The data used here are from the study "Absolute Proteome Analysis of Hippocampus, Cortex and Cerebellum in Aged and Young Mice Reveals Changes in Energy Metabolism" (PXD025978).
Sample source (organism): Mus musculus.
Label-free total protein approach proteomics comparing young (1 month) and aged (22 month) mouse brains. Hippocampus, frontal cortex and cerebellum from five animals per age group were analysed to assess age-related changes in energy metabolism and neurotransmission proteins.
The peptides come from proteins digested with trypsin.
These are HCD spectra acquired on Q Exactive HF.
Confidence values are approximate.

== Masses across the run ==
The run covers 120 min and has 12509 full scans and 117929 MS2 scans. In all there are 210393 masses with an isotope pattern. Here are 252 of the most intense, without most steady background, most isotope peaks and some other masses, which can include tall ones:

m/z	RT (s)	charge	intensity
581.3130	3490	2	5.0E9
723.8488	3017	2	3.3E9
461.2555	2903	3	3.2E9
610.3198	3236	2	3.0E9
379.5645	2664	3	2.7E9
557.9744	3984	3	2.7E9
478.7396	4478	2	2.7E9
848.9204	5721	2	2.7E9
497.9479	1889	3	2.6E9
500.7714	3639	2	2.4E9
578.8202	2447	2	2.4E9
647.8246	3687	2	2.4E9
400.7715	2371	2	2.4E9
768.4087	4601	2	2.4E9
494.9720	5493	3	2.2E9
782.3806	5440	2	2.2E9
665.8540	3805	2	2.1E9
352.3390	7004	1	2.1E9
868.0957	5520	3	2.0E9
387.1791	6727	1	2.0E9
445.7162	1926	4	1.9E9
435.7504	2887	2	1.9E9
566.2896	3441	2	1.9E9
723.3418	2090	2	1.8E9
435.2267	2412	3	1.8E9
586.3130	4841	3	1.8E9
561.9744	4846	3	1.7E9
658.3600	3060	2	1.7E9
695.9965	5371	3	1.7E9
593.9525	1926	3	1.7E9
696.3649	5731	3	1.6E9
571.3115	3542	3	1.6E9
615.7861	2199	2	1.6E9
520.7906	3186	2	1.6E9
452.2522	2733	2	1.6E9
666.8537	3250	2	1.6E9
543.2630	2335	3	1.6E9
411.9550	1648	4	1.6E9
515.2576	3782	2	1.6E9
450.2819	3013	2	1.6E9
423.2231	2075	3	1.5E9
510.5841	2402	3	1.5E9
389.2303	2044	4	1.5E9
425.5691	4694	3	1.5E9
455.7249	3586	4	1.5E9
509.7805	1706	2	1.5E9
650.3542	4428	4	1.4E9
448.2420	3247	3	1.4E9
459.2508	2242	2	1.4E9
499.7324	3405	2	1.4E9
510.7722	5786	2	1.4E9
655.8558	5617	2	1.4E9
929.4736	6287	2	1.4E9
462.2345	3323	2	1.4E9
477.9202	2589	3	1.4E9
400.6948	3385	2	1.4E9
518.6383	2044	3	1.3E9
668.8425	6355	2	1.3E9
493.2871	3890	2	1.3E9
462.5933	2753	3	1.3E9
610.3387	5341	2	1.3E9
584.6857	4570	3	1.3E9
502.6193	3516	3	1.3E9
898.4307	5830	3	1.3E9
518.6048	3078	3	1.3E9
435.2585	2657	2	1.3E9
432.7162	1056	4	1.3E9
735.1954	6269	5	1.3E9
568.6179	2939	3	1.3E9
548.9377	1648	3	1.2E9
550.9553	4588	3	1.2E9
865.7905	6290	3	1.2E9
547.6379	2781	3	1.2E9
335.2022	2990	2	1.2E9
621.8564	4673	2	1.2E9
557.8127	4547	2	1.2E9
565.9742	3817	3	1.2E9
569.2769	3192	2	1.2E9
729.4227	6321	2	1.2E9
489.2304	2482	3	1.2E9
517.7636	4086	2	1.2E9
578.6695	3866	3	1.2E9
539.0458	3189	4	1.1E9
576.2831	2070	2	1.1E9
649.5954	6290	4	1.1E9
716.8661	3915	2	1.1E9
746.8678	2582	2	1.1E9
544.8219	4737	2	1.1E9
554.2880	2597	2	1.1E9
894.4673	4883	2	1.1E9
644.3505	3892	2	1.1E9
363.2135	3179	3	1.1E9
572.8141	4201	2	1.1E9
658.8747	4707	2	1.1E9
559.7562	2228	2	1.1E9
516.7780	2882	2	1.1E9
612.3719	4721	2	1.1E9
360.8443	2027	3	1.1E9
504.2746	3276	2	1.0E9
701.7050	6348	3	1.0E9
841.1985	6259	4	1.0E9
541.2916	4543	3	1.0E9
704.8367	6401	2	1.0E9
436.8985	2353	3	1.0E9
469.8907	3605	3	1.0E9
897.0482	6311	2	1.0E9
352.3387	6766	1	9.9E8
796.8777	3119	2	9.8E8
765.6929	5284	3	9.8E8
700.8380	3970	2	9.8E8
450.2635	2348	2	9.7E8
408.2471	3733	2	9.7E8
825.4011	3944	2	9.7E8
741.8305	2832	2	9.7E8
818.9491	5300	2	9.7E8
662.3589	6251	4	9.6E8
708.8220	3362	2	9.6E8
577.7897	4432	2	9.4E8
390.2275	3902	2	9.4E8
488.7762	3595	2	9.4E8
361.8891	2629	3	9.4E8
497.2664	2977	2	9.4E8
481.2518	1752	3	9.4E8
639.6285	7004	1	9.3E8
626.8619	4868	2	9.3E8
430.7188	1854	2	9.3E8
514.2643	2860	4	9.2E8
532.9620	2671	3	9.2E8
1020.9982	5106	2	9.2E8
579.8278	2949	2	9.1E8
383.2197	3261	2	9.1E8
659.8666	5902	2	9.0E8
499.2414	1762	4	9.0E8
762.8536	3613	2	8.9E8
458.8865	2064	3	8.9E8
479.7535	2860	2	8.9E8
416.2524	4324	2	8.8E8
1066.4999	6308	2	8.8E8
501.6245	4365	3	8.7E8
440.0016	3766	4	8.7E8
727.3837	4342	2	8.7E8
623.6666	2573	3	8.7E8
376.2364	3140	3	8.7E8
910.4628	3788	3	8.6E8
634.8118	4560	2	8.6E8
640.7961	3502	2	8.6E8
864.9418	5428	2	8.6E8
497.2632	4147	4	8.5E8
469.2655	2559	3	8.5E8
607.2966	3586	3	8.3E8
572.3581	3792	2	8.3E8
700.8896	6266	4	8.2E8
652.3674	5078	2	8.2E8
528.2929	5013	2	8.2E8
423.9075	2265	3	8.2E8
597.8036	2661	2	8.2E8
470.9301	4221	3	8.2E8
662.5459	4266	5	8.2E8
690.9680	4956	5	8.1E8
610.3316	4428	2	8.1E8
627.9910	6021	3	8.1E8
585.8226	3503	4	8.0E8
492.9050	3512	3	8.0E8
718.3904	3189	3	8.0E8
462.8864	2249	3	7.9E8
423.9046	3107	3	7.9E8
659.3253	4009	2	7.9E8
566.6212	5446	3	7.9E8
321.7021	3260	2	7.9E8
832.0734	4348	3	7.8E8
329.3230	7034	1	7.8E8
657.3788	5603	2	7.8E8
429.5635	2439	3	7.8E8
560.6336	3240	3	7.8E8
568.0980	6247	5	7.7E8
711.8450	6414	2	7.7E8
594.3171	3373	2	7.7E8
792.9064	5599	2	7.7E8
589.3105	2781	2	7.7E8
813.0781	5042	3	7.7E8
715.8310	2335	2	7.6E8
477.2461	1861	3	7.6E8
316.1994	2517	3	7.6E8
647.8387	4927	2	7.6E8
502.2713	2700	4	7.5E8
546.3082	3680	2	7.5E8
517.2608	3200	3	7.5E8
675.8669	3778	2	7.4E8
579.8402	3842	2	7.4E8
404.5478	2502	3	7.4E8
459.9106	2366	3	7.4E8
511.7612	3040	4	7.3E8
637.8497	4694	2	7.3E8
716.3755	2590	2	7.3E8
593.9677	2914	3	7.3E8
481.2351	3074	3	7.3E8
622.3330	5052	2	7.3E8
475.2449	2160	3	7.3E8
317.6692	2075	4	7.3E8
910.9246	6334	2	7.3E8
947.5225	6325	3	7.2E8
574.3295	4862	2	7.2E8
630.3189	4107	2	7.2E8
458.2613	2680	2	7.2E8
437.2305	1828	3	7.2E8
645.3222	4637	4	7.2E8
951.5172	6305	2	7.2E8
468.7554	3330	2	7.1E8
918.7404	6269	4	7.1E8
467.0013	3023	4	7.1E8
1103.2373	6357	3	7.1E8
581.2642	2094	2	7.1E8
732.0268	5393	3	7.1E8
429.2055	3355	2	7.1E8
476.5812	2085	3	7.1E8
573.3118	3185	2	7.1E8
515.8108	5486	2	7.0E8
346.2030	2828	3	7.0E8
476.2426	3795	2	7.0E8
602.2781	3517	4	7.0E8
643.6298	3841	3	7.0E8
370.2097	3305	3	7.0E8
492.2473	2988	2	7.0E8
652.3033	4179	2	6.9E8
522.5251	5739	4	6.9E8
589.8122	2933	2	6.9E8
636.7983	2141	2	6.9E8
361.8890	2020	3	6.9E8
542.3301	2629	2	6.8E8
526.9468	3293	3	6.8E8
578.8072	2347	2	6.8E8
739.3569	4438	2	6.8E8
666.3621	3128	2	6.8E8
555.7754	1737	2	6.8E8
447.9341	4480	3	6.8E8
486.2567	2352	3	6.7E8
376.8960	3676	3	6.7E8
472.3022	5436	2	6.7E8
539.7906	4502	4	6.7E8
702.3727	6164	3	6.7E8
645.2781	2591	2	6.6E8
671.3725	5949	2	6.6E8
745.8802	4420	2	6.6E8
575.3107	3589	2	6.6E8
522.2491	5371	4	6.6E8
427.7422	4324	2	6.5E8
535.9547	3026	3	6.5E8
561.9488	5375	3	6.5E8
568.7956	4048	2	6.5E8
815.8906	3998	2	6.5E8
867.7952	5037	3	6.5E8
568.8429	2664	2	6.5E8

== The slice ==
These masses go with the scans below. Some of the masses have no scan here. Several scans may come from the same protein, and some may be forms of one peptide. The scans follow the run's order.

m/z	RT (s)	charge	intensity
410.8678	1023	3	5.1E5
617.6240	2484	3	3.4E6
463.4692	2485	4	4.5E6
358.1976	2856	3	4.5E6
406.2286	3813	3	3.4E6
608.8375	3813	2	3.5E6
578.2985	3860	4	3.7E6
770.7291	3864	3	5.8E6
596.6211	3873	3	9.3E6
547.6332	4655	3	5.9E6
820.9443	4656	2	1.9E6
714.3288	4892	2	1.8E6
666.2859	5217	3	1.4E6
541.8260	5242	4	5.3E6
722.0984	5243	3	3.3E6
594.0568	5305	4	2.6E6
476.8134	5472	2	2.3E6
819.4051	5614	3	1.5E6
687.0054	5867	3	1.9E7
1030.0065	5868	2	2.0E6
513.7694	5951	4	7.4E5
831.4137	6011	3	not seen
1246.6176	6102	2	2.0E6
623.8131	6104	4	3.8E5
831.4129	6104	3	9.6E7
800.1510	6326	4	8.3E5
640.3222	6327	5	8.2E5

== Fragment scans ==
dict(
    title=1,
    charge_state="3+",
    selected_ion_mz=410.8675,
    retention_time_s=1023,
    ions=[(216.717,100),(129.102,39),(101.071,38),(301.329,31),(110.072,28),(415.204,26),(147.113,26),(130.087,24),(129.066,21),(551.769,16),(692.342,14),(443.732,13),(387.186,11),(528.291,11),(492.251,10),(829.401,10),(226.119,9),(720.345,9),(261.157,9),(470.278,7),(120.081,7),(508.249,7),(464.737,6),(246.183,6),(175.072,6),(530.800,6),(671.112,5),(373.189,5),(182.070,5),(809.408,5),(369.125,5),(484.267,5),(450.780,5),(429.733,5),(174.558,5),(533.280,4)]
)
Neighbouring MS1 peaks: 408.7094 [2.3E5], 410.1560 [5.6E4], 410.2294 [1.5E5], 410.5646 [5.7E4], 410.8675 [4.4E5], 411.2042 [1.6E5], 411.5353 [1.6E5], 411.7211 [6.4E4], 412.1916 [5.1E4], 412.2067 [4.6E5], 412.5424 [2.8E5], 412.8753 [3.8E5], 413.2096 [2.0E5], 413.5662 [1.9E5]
Best match: GASSVHCQSLNK, very high, 99%
Explained peaks: 147.113 (y1) | 261.157 (y2) | 692.342 (y6) | 829.401 (y7) | 415.204 (y7^2) | 464.737 (y8^2) | 508.249 (y9^2) | 551.769 (y10^2) | 129.066 (b2) | 129.102 (y1-H2O) | 130.087 (y1-NH3) | 101.071 (a2) | 175.072 (int SS) | 110.072 (imm(H))

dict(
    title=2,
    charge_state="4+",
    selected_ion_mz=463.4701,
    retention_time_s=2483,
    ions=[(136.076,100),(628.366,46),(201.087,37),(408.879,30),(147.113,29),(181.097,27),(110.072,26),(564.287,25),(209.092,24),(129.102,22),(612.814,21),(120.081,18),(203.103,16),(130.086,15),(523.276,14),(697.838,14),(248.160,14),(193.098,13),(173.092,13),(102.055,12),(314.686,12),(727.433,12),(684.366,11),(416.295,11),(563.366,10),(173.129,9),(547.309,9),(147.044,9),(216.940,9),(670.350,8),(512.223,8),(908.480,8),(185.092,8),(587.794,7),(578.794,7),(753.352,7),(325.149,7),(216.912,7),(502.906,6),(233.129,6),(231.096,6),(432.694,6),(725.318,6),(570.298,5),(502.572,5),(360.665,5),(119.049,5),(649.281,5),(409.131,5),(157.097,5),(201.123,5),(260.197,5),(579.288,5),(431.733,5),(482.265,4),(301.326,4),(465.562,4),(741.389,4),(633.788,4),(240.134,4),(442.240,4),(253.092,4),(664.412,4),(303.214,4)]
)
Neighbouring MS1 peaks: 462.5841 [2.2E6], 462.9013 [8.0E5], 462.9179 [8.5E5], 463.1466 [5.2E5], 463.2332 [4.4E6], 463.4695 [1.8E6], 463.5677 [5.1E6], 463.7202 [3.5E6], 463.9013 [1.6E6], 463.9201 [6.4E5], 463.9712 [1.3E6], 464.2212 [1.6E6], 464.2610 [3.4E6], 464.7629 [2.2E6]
Best match: EPTEGYEHDETFLRK, very high, 99%
Explained peaks: 147.113 (y1) | 303.214 (y2) | 416.295 (y3) | 563.366 (y4) | 664.412 (y5) | 908.480 (y7) | 523.276 (y8^2) | 587.794 (y9^2) | 697.838 (y11^2) | 465.562 (y11^3) | 129.102 (y1-H2O) | 130.086 (y1-NH3) | 578.794 (y9-H2O^2) | 579.288 (y9-NH3^2) | 753.352 (y12-H2O^2) | 209.092 (b2-H2O) | 102.055 (a1) | 110.072 (imm(H)) | 120.081 (imm(F)) | 136.076 (imm(Y))

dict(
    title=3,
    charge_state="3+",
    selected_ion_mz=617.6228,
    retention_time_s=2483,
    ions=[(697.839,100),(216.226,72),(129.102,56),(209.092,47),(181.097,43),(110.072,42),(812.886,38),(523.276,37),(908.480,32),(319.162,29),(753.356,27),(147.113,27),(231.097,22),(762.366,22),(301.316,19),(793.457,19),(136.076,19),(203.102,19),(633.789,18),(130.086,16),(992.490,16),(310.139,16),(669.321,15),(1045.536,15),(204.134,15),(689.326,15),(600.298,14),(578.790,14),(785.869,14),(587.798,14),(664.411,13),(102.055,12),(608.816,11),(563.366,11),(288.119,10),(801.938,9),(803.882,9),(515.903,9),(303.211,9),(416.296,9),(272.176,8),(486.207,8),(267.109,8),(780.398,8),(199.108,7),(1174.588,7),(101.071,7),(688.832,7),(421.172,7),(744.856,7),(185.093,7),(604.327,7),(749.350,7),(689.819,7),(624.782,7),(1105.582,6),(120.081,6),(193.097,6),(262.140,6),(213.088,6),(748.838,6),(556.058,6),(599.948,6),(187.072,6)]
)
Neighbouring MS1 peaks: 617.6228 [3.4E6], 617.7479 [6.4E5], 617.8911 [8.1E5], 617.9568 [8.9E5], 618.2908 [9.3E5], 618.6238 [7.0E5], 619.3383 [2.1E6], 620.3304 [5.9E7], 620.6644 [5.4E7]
The same neutral mass as scan 2, in a different charge state and at about the same time. The peaks in common include scan 2's y2, y3, y4, y5, y7, y8^2, y9^2 and y11^2.
Best match: EPTEGYEHDETFLRK, very high, 99%
Explained peaks: 147.113 (y1) | 303.211 (y2) | 416.296 (y3) | 563.366 (y4) | 664.411 (y5) | 793.457 (y6) | 908.480 (y7) | 1045.536 (y8) | 523.276 (y8^2) | 1174.588 (y9) | 587.798 (y9^2) | 669.321 (y10^2) | 697.839 (y11^2) | 762.366 (y12^2) | 812.886 (y13^2) | 129.102 (y1-H2O) | 130.086 (y1-NH3) | 578.790 (y9-H2O^2) | 688.832 (y11-H2O^2) | 689.326 (y11-NH3^2) | 753.356 (y12-H2O^2) | 803.882 (y13-H2O^2) | 209.092 (b2-H2O) | 310.139 (b3-H2O) | 102.055 (a1) | 199.108 (a2) | 187.072 (int EG) | 203.102 (int TE-CO) | 213.088 (int TE-H2O) | 231.097 (int TE) | 267.109 (int EH) | 288.119 (int TEG) | 110.072 (imm(H)) | 120.081 (imm(F)) | 136.076 (imm(Y))

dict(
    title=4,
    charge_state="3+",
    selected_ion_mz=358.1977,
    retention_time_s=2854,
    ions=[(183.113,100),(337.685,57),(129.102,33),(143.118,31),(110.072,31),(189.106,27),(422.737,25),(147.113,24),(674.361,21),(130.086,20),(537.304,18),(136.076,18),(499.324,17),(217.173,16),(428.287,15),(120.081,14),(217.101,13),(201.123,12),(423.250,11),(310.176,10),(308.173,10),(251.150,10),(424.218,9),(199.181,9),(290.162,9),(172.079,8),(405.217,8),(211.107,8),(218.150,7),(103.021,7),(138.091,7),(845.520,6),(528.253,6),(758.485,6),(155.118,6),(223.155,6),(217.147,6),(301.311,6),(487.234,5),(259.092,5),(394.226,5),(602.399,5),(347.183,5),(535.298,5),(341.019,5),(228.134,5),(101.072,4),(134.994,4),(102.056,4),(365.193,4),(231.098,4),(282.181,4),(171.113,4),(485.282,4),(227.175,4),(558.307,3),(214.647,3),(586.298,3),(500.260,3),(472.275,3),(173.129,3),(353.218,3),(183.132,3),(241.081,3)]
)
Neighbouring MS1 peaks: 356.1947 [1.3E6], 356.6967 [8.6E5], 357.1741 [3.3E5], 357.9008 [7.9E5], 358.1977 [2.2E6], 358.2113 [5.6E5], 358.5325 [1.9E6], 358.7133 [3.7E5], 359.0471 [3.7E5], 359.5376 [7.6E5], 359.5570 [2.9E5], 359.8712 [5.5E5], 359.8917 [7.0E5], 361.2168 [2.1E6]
Best match: EVGIHLNYK, very high, 99%
Explained peaks: 147.113 (y1) | 310.176 (y2) | 424.218 (y3) | 537.304 (y4) | 674.361 (y5) | 337.685 (y5^2) | 394.226 (y6^2) | 422.737 (y7^2) | 472.275 (y8^2) | 129.102 (y1-H2O) | 130.086 (y1-NH3) | 211.107 (b2-H2O) | 102.056 (a1) | 201.123 (a2) | 308.173 (int GIH) | 365.193 (int HLN) | 528.253 (int HLNY) | 110.072 (imm(H)) | 136.076 (imm(Y))

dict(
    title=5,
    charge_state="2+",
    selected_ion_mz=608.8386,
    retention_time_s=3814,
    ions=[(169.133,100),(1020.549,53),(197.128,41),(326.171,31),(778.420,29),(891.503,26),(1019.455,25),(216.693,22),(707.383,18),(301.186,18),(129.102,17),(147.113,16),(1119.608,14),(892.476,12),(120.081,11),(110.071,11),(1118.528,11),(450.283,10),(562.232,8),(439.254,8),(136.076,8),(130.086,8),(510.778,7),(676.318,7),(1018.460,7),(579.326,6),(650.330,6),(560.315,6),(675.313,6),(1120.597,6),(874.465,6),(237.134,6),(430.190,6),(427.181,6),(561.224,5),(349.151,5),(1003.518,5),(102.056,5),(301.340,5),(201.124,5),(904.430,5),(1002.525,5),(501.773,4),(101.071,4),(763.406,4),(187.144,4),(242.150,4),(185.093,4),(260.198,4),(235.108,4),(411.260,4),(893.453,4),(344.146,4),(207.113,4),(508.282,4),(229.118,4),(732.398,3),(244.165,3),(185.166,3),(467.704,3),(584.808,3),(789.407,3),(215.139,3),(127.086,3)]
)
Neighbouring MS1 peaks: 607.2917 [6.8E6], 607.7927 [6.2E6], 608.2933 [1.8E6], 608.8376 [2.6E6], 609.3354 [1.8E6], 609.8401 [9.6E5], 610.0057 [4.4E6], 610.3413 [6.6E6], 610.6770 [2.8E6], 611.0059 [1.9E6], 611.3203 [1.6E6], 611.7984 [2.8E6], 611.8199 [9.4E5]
Best match: PVELAQEFRK, very high, 99%
Explained peaks: 147.113 (y1) | 450.283 (y3) | 579.326 (y4) | 707.383 (y5) | 778.420 (y6) | 891.503 (y7) | 1020.549 (y8) | 510.778 (y8^2) | 1119.608 (y9) | 560.315 (y9^2) | 197.128 (b2) | 326.171 (b3) | 439.254 (b4) | 129.102 (y1-H2O) | 130.086 (y1-NH3) | 1002.525 (y8-H2O) | 1003.518 (y8-NH3) | 501.773 (y8-H2O^2) | 169.133 (a2) | 411.260 (a4) | 201.124 (int VE-CO) | 229.118 (int VE) | 101.071 (imm(Q)) | 102.056 (imm(E)) | 120.081 (imm(F))

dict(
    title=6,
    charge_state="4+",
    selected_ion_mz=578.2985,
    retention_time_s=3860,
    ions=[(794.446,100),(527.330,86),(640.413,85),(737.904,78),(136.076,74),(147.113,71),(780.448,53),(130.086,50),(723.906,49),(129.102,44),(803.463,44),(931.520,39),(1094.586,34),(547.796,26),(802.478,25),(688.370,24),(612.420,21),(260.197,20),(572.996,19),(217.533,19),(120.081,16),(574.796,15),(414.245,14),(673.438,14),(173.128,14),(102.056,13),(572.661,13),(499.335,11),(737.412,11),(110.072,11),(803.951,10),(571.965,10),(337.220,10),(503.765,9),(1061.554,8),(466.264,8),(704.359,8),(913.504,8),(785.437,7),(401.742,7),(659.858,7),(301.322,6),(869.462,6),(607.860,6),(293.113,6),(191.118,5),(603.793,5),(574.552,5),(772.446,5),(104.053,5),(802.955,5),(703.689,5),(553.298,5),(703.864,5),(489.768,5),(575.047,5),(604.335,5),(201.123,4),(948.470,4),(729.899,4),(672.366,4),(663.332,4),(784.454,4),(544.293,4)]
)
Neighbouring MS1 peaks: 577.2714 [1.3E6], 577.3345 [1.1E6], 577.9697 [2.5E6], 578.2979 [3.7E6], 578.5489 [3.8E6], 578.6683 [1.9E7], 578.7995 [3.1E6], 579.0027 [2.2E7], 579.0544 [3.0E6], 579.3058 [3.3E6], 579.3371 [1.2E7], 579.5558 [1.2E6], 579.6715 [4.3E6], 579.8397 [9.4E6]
Best match: WLLRGQDHVVSDFSEHGSLK, high, 90%
Explained peaks: 147.113 (y1) | 260.197 (y2) | 869.462 (b7) | 503.765 (b8^2) | 553.298 (b9^2) | 703.864 (b12^2) | 129.102 (y1-H2O) | 130.086 (y1-NH3) | 737.412 (b6-NH3) | 544.293 (b9-H2O^2) | 102.056 (imm(E)) | 110.072 (imm(H)) | 120.081 (imm(F))
Probable second peptide in the scan: RISGLIYEETRGVLK, 3+, precursor 578.67. Ions: 414.245 (b4) | 527.330 (b5) | 640.413 (b6) | 673.438 (y6) | 802.478 (y7) | 931.520 (y8) | 1094.586 (y9)

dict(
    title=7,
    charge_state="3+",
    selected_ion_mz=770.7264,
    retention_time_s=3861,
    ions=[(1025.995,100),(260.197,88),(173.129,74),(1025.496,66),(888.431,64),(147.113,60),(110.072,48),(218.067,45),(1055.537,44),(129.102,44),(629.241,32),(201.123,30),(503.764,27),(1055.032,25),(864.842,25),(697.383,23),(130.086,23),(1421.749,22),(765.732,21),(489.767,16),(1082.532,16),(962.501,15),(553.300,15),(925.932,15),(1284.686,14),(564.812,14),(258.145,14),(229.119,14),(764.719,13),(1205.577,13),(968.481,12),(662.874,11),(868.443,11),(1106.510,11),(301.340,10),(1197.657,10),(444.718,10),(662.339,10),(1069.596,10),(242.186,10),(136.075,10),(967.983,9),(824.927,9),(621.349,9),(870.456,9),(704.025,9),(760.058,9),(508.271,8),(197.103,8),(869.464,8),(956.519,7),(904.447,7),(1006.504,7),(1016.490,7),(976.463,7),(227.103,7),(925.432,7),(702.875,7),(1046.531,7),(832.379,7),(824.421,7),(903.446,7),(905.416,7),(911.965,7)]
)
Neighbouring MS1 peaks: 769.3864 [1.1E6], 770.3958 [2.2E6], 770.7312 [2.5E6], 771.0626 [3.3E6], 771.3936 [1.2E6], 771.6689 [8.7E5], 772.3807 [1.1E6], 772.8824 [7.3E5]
The same neutral mass as scan 6, in a different charge state and at about the same time. Recurring here: scan 6's b7, b8^2, b9^2, y1 and y2.
Best match: WLLRGQDHVVSDFSEHGSLK, high, 90%
Explained peaks: 147.113 (y1) | 260.197 (y2) | 904.447 (y8) | 1106.510 (y10) | 1205.577 (y11) | 869.464 (b7) | 503.764 (b8^2) | 553.300 (b9^2) | 1025.995 (b18^2) | 1082.532 (b19^2) | 129.102 (y1-H2O) | 130.086 (y1-NH3) | 242.186 (y2-H2O) | 764.719 (precursor-H2O^3) | 258.145 (int GSL) | 110.072 (imm(H))

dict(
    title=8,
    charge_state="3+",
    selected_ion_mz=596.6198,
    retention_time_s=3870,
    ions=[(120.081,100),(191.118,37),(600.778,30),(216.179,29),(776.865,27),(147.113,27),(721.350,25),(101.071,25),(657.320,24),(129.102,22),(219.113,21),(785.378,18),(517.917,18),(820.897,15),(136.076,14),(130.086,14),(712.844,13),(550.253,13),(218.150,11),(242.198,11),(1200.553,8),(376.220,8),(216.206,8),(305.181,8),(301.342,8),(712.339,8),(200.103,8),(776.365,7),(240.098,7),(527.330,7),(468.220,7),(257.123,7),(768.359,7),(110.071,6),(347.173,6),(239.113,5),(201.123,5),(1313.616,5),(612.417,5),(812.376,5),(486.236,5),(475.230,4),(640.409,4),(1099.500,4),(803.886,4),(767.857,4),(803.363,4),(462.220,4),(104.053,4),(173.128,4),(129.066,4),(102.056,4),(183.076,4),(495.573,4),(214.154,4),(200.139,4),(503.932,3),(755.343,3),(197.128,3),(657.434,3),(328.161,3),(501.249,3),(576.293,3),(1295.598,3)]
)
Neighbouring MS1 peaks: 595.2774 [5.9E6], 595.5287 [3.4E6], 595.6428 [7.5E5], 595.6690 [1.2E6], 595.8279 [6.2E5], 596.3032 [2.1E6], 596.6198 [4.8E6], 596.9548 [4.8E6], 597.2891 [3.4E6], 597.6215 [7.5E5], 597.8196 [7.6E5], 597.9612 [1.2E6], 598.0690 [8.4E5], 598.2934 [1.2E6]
Best match: FAQQITGMRFCEASAK, high, 90%
Explained peaks: 147.113 (y1) | 218.150 (y2) | 305.181 (y3) | 376.220 (y4) | 755.343 (y7) | 1099.500 (y10) | 550.253 (y10^2) | 1200.553 (y11) | 600.778 (y11^2) | 657.320 (y12^2) | 721.350 (y13^2) | 785.378 (y14^2) | 820.897 (y15^2) | 219.113 (b2) | 347.173 (b3) | 475.230 (b4) | 129.102 (y1-H2O) | 130.086 (y1-NH3) | 200.139 (y2-H2O) | 201.123 (y2-NH3) | 712.339 (y13-H2O^2) | 812.376 (b15-H2O^2) | 191.118 (a2) | 200.103 (int AQ) | 257.123 (int QQ) | 328.161 (int AQQ) | 101.071 (imm(Q)) | 102.056 (imm(E)) | 104.053 (imm(M)) | 120.081 (imm(F)) | 712.844 (y13-H2O^2 M+1)

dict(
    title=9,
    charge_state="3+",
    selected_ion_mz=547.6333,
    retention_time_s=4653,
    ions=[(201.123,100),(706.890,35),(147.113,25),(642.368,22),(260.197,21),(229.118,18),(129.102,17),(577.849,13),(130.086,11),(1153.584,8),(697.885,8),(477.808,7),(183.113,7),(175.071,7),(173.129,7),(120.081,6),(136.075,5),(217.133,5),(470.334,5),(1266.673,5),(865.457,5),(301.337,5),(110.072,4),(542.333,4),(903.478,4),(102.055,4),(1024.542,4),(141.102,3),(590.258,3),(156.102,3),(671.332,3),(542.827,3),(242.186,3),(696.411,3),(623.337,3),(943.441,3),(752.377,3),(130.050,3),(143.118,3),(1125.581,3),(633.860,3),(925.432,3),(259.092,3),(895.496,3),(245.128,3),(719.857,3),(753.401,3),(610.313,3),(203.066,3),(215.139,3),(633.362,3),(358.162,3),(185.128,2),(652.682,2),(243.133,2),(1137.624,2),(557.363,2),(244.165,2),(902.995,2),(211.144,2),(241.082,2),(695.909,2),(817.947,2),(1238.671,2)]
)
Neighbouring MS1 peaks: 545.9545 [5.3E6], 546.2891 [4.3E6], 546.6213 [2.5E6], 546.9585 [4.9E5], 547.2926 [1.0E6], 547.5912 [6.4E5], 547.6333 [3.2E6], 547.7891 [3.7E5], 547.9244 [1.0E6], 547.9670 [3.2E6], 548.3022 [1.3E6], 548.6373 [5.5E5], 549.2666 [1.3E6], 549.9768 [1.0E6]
Best match: DLEEAEGRLASPLLK, very high, 99%
Explained peaks: 147.113 (y1) | 260.197 (y2) | 470.334 (y4) | 557.363 (y5) | 477.808 (y9^2) | 542.333 (y10^2) | 577.849 (y11^2) | 642.368 (y12^2) | 706.890 (y13^2) | 229.118 (b2) | 358.162 (b3) | 129.102 (y1-H2O) | 130.086 (y1-NH3) | 242.186 (y2-H2O) | 633.362 (y12-H2O^2) | 633.860 (y12-NH3^2) | 697.885 (y13-H2O^2) | 201.123 (a2) | 185.128 (int LA) | 211.144 (int PL) | 215.139 (int LE-CO) | 241.082 (int EE-H2O) | 243.133 (int LE) | 259.092 (int EE) | 102.055 (imm(E))

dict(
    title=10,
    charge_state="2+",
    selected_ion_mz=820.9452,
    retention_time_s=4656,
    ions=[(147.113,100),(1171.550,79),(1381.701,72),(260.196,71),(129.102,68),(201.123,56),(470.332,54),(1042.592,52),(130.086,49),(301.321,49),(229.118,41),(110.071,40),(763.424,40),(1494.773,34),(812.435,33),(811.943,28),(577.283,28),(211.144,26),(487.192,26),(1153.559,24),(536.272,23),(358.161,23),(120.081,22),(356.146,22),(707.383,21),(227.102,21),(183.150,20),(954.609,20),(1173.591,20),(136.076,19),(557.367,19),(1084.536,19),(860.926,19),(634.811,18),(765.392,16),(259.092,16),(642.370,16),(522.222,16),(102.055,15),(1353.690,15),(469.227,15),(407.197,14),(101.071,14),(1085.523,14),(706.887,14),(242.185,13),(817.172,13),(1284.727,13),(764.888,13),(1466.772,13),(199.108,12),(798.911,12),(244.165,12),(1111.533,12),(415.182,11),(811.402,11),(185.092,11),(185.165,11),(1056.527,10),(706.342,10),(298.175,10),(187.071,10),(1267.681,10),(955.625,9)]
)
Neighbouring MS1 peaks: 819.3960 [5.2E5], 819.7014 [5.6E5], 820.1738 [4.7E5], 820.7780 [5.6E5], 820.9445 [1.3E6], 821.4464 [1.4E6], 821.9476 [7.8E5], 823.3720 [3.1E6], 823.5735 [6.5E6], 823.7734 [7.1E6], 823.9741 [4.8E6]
Same neutral mass as scan 9, in a different charge state and at about the same time. Recurring here: scan 9's b2, b3, y1, y2, y4, y5, y12^2 and y13^2.
Best match: DLEEAEGRLASPLLK, very high, 99%
Explained peaks: 147.113 (y1) | 260.196 (y2) | 470.332 (y4) | 557.367 (y5) | 954.609 (y9) | 642.370 (y12^2) | 706.887 (y13^2) | 763.424 (y14^2) | 229.118 (b2) | 358.161 (b3) | 1084.536 (b10) | 1171.550 (b11) | 634.811 (b12^2) | 1381.701 (b13) | 1494.773 (b14) | 129.102 (y1-H2O) | 130.086 (y1-NH3) | 242.185 (y2-H2O) | 1153.559 (b11-H2O) | 577.283 (b11-H2O^2) | 201.123 (a2) | 1056.527 (a10) | 1353.690 (a13) | 811.943 (precursor-H2O^2) | 812.435 (precursor-NH3^2) | 183.150 (int PL-CO) | 185.092 (int SP) | 187.071 (int EG) | 211.144 (int PL) | 259.092 (int EE) | 298.175 (int SPL) | 102.055 (imm(E)) | 707.383 (y13^2 M+1)

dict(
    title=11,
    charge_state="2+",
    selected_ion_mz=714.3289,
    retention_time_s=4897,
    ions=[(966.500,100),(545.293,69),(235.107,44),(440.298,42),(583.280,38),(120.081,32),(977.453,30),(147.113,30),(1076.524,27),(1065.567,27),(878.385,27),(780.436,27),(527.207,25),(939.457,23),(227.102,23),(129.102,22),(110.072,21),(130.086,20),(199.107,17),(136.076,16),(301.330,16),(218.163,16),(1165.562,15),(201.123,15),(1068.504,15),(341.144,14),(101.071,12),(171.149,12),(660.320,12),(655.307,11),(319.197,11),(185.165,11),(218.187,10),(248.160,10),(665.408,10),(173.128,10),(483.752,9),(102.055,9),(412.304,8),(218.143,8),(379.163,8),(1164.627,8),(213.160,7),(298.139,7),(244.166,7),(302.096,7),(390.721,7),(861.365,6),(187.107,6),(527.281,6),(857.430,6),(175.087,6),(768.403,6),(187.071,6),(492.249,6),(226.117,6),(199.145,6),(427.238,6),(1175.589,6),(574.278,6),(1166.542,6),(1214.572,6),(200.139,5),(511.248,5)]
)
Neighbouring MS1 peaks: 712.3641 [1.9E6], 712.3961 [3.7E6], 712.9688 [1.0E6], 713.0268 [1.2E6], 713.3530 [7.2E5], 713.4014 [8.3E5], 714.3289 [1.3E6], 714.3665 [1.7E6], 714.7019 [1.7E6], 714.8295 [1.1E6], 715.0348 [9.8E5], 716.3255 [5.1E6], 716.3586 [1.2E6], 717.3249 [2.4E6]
Best match: DFPEGNIYLCEK, very high, 99%
Explained peaks: 147.113 (y1) | 379.163 (y3) | 492.249 (y4) | 655.307 (y5) | 768.403 (y6) | 939.457 (y8) | 1068.504 (y9) | 1165.562 (y10) | 583.280 (y10^2) | 129.102 (y1-H2O) | 130.086 (y1-NH3) | 574.278 (y10-H2O^2) | 235.107 (a2) | 511.248 (int PEGNI) | 102.055 (imm(E)) | 120.081 (imm(F)) | 136.076 (imm(Y))

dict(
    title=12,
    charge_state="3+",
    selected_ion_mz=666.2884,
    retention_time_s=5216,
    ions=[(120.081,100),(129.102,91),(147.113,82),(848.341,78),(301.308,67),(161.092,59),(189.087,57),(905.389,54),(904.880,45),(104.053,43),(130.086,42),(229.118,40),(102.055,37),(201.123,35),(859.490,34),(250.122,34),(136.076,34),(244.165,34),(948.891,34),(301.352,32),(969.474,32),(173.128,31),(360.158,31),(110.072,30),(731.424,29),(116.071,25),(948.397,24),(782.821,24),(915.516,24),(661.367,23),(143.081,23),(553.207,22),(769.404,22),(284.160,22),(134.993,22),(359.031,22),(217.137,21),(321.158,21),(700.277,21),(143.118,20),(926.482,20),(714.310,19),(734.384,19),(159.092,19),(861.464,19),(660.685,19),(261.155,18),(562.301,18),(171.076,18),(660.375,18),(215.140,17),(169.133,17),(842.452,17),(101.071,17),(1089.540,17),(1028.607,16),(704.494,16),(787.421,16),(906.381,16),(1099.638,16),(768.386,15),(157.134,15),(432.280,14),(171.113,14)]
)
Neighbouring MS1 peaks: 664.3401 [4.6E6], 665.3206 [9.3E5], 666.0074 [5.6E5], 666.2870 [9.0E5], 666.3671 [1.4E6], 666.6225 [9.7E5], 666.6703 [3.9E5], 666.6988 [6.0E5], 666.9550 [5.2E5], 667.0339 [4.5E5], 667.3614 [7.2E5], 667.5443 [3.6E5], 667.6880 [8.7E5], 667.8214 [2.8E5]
Best match: TSLMERFTDDTFCEACK, very high, 99%
Explained peaks: 147.113 (y1) | 250.122 (y2) | 321.158 (y3) | 553.207 (y5) | 700.277 (y6) | 782.821 (y13^2) | 848.341 (y14^2) | 904.880 (y15^2) | 948.397 (y16^2) | 189.087 (b2) | 129.102 (y1-H2O) | 130.086 (y1-NH3) | 171.076 (b2-H2O) | 284.160 (b3-H2O) | 714.310 (b12-NH3^2) | 161.092 (a2) | 102.055 (imm(E)) | 104.053 (imm(M)) | 120.081 (imm(F)) | 905.389 (y15^2 M+1) | 948.891 (y16^2 M+1)

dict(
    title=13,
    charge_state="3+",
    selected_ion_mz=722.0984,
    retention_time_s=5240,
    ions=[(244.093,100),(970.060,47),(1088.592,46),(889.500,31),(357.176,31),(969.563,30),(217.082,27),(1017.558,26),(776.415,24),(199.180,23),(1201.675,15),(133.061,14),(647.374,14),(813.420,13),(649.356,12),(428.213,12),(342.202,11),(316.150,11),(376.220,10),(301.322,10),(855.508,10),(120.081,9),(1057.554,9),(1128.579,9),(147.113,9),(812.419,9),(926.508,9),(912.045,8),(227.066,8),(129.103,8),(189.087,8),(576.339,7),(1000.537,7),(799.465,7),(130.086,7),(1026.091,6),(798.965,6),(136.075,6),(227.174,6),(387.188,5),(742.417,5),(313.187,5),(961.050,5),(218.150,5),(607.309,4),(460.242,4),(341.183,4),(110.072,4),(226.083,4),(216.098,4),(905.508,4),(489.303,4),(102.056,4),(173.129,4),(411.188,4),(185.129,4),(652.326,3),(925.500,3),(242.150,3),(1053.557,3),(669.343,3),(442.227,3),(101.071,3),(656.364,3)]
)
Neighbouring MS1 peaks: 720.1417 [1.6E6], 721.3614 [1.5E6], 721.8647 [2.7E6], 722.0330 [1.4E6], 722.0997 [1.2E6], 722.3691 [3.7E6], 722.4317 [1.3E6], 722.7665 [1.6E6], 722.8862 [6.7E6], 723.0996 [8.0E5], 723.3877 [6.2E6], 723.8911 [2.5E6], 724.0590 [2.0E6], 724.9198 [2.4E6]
Best match: IIDLIIPRGSSQLVRDIQK, high, 90%
Explained peaks: 147.113 (y1) | 742.417 (y13^2) | 798.965 (y14^2) | 855.508 (y15^2) | 912.045 (y16^2) | 969.563 (y17^2) | 1026.091 (y18^2) | 227.174 (b2) | 342.202 (b3) | 647.374 (b12^2) | 129.103 (y1-H2O) | 130.086 (y1-NH3) | 961.050 (y17-NH3^2) | 199.180 (a2) | 101.071 (imm(Q)) | 799.465 (y14^2 M+1) | 970.060 (y17^2 M+1)
Probable second peptide in the scan: DQIAQLEASLSAAK, 2+, precursor 722.89. Ions: 218.150 (y2) | 244.093 (b2) | 357.176 (b3) | 376.220 (y4) | 428.213 (b4) | 489.303 (y5) | 576.339 (y6) | 776.415 (y8) | 889.500 (y9) | 1017.558 (y10) | 1088.592 (y11) | 1201.675 (y12)

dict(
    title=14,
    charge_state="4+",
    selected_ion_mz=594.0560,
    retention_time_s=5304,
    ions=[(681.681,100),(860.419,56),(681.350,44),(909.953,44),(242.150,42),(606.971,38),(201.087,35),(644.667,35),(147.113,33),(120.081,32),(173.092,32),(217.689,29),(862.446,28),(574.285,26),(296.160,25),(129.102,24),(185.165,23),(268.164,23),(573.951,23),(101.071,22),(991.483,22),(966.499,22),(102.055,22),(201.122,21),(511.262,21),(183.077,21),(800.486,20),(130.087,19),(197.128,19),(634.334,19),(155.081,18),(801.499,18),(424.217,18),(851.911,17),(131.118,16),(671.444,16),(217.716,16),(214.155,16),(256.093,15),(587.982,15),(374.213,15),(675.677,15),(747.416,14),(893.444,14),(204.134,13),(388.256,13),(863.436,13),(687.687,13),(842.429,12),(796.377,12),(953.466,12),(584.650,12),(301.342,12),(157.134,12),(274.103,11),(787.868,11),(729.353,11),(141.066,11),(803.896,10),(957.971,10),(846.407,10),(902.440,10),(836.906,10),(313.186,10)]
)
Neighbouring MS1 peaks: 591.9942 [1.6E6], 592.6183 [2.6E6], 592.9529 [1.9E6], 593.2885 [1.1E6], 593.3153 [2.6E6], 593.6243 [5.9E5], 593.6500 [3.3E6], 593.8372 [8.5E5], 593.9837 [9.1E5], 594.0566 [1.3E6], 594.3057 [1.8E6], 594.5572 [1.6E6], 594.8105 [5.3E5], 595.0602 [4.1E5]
Best match: EAIQLVNTREEVEDLCRLDK, high, 90%
Explained peaks: 147.113 (y1) | 634.334 (y5) | 747.416 (y6) | 374.213 (y6^2) | 862.446 (y7) | 991.483 (y8) | 860.419 (y14^2) | 573.951 (y14^3) | 909.953 (y15^2) | 606.971 (y15^3) | 966.499 (y16^2) | 644.667 (y16^3) | 201.087 (b2) | 129.102 (y1-H2O) | 130.087 (y1-NH3) | 851.911 (y14-NH3^2) | 183.077 (b2-H2O) | 296.160 (b3-H2O) | 424.217 (b4-H2O) | 102.055 (a1) | 173.092 (a2) | 313.186 (int AIQ) | 101.071 (imm(Q)) | 574.285 (y14^3 M+1)
Probable second peptide in the scan: GTDLEALVAIGK, 2+, precursor 593.84. Ions: 204.134 (y2) | 274.103 (b3) | 388.256 (y4) | 671.444 (y7) | 800.486 (y8)

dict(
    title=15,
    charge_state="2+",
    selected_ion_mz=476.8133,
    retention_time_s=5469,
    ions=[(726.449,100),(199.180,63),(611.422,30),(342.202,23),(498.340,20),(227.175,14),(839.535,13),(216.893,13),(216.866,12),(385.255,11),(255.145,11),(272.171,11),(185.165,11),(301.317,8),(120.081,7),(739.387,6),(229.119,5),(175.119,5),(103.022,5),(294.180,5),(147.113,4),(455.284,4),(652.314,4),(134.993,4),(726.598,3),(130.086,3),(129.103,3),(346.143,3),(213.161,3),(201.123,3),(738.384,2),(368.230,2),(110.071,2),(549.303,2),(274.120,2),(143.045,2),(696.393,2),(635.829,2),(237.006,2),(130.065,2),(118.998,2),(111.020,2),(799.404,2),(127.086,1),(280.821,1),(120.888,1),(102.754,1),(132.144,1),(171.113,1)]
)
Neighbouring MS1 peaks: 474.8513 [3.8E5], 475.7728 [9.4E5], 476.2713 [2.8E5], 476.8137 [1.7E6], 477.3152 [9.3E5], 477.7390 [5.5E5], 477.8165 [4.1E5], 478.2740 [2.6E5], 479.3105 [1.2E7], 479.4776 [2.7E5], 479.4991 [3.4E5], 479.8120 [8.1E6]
Best match: IIDLIIPR, very high, 99%
Explained peaks: 175.119 (y1) | 272.171 (y2) | 385.255 (y3) | 498.340 (y4) | 611.422 (y5) | 726.449 (y6) | 839.535 (y7) | 227.175 (b2) | 342.202 (b3) | 455.284 (b4) | 255.145 (y2-NH3) | 368.230 (y3-NH3) | 199.180 (a2) | 201.123 (int ID-CO) | 229.119 (int ID)

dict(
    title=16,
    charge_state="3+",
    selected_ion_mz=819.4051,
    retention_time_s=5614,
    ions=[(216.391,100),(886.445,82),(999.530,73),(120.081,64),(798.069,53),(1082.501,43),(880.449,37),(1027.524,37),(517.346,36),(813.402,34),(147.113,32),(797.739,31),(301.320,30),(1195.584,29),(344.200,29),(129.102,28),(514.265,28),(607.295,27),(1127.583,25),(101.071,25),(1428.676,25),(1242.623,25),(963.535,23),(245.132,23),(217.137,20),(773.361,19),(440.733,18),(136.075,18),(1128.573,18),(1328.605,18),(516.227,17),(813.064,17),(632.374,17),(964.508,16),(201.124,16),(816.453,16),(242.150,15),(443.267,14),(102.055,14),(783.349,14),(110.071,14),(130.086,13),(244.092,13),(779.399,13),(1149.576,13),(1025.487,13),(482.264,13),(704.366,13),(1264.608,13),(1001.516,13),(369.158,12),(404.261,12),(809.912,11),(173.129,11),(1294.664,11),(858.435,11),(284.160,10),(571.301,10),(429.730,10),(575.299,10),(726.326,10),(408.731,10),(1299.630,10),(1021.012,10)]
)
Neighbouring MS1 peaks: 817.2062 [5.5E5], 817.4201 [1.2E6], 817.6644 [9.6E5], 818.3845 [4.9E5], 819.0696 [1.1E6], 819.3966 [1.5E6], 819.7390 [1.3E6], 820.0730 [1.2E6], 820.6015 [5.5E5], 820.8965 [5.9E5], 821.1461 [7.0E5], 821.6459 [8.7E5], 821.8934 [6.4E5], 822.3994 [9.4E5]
Best match: no confident match

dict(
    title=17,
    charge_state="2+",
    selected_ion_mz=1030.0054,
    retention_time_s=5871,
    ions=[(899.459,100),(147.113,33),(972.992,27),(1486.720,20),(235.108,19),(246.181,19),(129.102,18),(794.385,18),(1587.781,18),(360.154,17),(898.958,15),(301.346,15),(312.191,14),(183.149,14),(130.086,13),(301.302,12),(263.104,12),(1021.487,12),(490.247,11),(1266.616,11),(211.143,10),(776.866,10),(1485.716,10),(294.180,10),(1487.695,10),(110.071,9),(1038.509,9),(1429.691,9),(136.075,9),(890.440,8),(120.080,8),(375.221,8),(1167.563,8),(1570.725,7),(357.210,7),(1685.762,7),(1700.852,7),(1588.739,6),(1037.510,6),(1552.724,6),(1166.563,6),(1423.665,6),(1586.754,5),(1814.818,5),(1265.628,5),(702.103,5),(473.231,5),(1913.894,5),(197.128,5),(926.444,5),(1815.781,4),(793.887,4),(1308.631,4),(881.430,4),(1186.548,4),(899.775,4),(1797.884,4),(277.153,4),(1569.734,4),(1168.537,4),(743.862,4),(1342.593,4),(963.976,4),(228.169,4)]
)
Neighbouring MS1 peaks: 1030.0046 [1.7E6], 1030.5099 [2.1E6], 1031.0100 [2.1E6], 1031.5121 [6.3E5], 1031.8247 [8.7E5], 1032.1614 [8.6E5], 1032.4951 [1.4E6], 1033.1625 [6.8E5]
Best match: DFPLTGYVELRYDDEVK, very high, 99%
Explained peaks: 147.113 (y1) | 246.181 (y2) | 375.221 (y3) | 490.247 (y4) | 1037.510 (y8) | 1166.563 (y9) | 1265.628 (y10) | 1485.716 (y12) | 1586.754 (y13) | 793.887 (y13^2) | 898.958 (y15^2) | 263.104 (b2) | 360.154 (b3) | 473.231 (b4) | 794.385 (b7) | 1569.734 (b13) | 129.102 (y1-H2O) | 130.086 (y1-NH3) | 228.169 (y2-H2O) | 357.210 (y3-H2O) | 890.440 (y15-NH3^2) | 963.976 (y16-NH3^2) | 1552.724 (b13-NH3) | 776.866 (b13-NH3^2) | 235.108 (a2) | 1021.487 (precursor-NH3^2) | 294.180 (int PLT-H2O) | 312.191 (int PLT) | 120.080 (imm(F)) | 136.075 (imm(Y)) | 1167.563 (y9 M+1) | 1570.725 (b13 M+1)

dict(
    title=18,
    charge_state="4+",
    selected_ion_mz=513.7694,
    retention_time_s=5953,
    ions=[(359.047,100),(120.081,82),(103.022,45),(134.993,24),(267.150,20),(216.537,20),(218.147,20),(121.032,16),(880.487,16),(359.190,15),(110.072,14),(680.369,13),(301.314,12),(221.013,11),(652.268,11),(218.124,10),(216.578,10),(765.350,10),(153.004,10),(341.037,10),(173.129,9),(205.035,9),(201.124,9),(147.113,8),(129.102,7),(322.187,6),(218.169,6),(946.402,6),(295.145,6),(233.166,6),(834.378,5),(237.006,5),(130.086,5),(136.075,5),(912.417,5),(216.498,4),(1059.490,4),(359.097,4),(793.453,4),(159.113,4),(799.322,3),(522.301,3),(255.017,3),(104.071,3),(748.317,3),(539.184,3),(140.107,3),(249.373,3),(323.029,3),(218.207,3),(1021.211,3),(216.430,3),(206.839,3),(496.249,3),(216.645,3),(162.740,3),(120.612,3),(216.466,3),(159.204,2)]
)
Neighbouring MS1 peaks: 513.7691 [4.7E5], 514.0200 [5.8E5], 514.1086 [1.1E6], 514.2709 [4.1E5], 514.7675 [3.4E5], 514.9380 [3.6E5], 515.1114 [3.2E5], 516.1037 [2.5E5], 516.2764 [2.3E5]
Best match: FFLGHNDDIISLALHPDK, very high, 99%
Explained peaks: 147.113 (y1) | 359.190 (y3) | 496.249 (y4) | 680.369 (y6) | 793.453 (y7) | 880.487 (y8) | 295.145 (b2) | 946.402 (b8) | 1059.490 (b9) | 129.102 (y1-H2O) | 130.086 (y1-NH3) | 267.150 (a2) | 322.187 (int ALH) | 110.072 (imm(H)) | 120.081 (imm(F))

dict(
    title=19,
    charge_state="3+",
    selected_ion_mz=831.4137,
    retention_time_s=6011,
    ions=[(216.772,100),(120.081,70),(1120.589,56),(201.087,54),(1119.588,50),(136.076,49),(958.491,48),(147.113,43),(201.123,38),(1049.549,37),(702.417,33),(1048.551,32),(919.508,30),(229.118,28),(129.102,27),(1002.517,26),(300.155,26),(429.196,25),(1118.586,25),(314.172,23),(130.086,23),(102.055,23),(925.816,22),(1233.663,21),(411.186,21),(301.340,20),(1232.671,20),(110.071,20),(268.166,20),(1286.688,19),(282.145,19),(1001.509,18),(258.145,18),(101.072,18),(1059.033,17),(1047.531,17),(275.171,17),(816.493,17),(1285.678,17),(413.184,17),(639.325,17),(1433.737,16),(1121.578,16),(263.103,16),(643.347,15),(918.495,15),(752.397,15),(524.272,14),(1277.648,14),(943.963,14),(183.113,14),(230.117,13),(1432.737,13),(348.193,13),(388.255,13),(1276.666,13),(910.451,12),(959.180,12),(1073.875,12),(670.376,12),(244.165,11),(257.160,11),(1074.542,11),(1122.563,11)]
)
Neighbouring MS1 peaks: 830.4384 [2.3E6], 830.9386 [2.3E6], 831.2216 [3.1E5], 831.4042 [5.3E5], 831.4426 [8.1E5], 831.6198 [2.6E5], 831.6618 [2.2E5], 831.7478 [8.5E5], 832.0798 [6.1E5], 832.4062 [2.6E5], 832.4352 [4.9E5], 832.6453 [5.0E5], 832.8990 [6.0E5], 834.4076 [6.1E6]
Best match: FDLNSPWEAFPAYRQPPESLK, high, 90%
Explained peaks: 147.113 (y1) | 670.376 (y6) | 1285.678 (y11) | 643.347 (y11^2) | 1432.737 (y12) | 752.397 (y13^2) | 958.491 (y16^2) | 1059.033 (y18^2) | 263.103 (b2) | 129.102 (y1-H2O) | 130.086 (y1-NH3) | 348.193 (a3) | 411.186 (int PPES) | 413.184 (int PWE) | 524.272 (int PPESL) | 101.072 (imm(Q)) | 102.055 (imm(E)) | 120.081 (imm(F)) | 136.076 (imm(Y)) | 1286.688 (y11 M+1) | 1433.737 (y12 M+1)
Probable second peptide in the scan: EVAELAECIGSGLIQK, 2+, precursor 830.44. Ions: 229.118 (b2) | 275.171 (y2) | 300.155 (b3) | 388.255 (y3) | 429.196 (b4) | 702.417 (y7) | 1118.586 (y11)

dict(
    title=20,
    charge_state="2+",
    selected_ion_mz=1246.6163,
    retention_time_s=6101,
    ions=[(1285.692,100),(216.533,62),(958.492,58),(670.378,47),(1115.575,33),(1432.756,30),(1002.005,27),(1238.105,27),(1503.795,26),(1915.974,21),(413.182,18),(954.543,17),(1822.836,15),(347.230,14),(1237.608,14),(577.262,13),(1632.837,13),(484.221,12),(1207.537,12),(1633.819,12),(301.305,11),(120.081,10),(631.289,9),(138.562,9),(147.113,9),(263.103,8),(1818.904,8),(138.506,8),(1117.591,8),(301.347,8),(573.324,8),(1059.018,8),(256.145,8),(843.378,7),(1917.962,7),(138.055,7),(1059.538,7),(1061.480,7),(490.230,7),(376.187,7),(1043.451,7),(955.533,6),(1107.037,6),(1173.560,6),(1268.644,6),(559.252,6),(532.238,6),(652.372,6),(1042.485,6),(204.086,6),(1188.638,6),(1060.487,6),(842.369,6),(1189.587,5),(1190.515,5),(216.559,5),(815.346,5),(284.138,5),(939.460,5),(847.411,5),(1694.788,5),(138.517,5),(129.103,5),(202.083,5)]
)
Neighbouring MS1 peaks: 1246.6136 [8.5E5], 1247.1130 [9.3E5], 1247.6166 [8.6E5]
The same neutral mass as scan 19, at another charge, but 2 min later. Recurring here: that scan's b2, y1, y6, y11, y12, y16^2 and y18^2.
Best match: FDLNSPWEAFPAYRQPPESLK, very high, 99%
Explained peaks: 147.113 (y1) | 347.230 (y3) | 573.324 (y5) | 670.378 (y6) | 954.543 (y8) | 1117.591 (y9) | 1188.638 (y10) | 1285.692 (y11) | 1432.756 (y12) | 1503.795 (y13) | 1632.837 (y14) | 1818.904 (y15) | 1915.974 (y16) | 958.492 (y16^2) | 1002.005 (y17^2) | 1059.018 (y18^2) | 1115.575 (y19^2) | 263.103 (b2) | 376.187 (b3) | 490.230 (b4) | 577.262 (b5) | 1060.487 (b9) | 1207.537 (b10) | 1694.788 (b14) | 1173.560 (b20^2) | 129.103 (y1-H2O) | 652.372 (y6-H2O) | 559.252 (b5-H2O) | 843.378 (b7-NH3) | 1043.451 (b9-NH3) | 1190.515 (b10-NH3) | 1237.608 (precursor-H2O^2) | 1238.105 (precursor-NH3^2) | 202.083 (int NS) | 256.145 (int PW-CO) | 284.138 (int PW) | 413.182 (int PWE) | 484.221 (int PWEA) | 631.289 (int PWEAF) | 120.081 (imm(F))

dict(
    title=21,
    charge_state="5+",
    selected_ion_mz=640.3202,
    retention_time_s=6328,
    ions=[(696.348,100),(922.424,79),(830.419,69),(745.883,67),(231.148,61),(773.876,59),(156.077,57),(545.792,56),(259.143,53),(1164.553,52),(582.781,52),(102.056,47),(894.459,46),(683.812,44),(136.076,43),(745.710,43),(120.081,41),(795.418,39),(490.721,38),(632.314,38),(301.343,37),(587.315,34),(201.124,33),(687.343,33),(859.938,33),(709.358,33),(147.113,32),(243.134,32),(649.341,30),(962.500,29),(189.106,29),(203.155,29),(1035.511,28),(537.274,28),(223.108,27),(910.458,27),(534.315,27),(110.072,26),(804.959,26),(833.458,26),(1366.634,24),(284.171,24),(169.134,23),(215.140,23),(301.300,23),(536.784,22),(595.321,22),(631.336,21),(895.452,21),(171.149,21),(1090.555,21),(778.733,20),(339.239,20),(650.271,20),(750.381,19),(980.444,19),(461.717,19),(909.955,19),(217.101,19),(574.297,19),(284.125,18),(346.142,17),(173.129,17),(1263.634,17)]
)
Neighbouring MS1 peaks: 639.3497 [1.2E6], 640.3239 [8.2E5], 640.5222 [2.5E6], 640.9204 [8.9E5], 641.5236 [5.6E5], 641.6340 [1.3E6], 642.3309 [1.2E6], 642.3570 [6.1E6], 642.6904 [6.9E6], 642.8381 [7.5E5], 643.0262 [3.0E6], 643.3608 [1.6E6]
Best match: SLRTEYGDLEVCIEVVDSVQEAIDHIHK, very high, 99%
Explained peaks: 147.113 (y1) | 284.171 (y2) | 534.315 (y4) | 649.341 (y5) | 833.458 (y7) | 962.500 (y8) | 1090.555 (y9) | 595.321 (y10^2) | 696.348 (y12^2) | 745.883 (y13^2) | 795.418 (y14^2) | 859.938 (y15^2) | 201.124 (b2) | 587.315 (b5) | 750.381 (b6) | 922.424 (b8) | 461.717 (b8^2) | 1035.511 (b9) | 1164.553 (b10) | 582.781 (b10^2) | 632.314 (b11^2) | 1366.634 (b12) | 683.812 (b12^2) | 631.336 (y5-H2O) | 536.784 (y9-H2O^2) | 537.274 (y9-NH3^2) | 687.343 (y12-H2O^2) | 173.129 (a2) | 189.106 (int CI-CO) | 215.140 (int LE-CO) | 217.101 (int CI) | 243.134 (int LE) | 346.142 (int CIE) | 102.056 (imm(E)) | 110.072 (imm(H)) | 136.076 (imm(Y))

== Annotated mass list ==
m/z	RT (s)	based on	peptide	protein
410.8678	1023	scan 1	GASSVHCQSLNK	Cr1l
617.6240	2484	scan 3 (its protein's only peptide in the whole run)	EPTEGYEHDETFLRK	Trmt112 (rests on one peptide)
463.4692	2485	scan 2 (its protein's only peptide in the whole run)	EPTEGYEHDETFLRK	Trmt112 (rests on one peptide)
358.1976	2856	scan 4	EVGIHLNYK	Cr1l
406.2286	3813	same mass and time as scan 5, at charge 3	PVELAQEFRK	Ndufs3
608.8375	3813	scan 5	PVELAQEFRK	Ndufs3
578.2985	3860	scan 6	WLLRGQDHVVSDFSEHGSLK	Aldh18a1
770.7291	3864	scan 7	WLLRGQDHVVSDFSEHGSLK	Aldh18a1
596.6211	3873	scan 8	FAQQITGMRFCEASAK	Rab12
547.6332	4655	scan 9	DLEEAEGRLASPLLK	Aldh18a1
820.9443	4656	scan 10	DLEEAEGRLASPLLK	Aldh18a1
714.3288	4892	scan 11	DFPEGNIYLCEK	Ldah
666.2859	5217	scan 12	TSLMERFTDDTFCEACK	Rab12
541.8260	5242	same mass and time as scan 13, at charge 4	IIDLIIPRGSSQLVRDIQK	Aldh18a1
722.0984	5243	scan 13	IIDLIIPRGSSQLVRDIQK	Aldh18a1
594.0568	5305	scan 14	EAIQLVNTREEVEDLCRLDK	Aldh18a1
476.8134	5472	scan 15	IIDLIIPR	Aldh18a1
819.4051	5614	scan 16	unlabelled	-
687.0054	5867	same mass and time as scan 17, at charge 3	DFPLTGYVELRYDDEVK	Ndufs3
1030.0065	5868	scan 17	DFPLTGYVELRYDDEVK	Ndufs3
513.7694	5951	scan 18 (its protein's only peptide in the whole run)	FFLGHNDDIISLALHPDK	Eml6 (rests on one peptide)
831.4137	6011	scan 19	FDLNSPWEAFPAYRQPPESLK	Ndufs3
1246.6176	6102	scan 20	FDLNSPWEAFPAYRQPPESLK	Ndufs3
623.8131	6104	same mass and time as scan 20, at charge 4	FDLNSPWEAFPAYRQPPESLK	Ndufs3
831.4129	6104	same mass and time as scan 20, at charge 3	FDLNSPWEAFPAYRQPPESLK	Ndufs3
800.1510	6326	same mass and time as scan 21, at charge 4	SLRTEYGDLEVCIEVVDSVQEAIDHIHK	Aldh18a1
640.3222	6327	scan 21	SLRTEYGDLEVCIEVVDSVQEAIDHIHK	Aldh18a1

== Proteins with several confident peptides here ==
- Scans 1 and 4: 2 peptides of Complement component receptor 1-like protein (Cr1l, Q64735). These scans cover residues 317-328 and 443-451 of its 483 residues.
- Scans 5, 17, 19 and 20: 3 peptides of NADH dehydrogenase [ubiquinone] iron-sulfur protein 3, mitochondrial (Ndufs3, Q9DCT2). These scans cover residues 200-216 and 222-252 of its 263 residues.
- Scans 6, 7, 9, 10, 13, 14, 15 and 21: 6 peptides of Delta-1-pyrroline-5-carboxylate synthase (Aldh18a1, Q9Z110). These scans cover residues 410-424, 531-569, 663-690 and 762-781 of its 795 residues.
- Scans 8 and 12: 2 peptides of Ras-related protein Rab-12 (Rab12, P35283). These scans cover residues 55-71 and 172-187 of its 243 residues.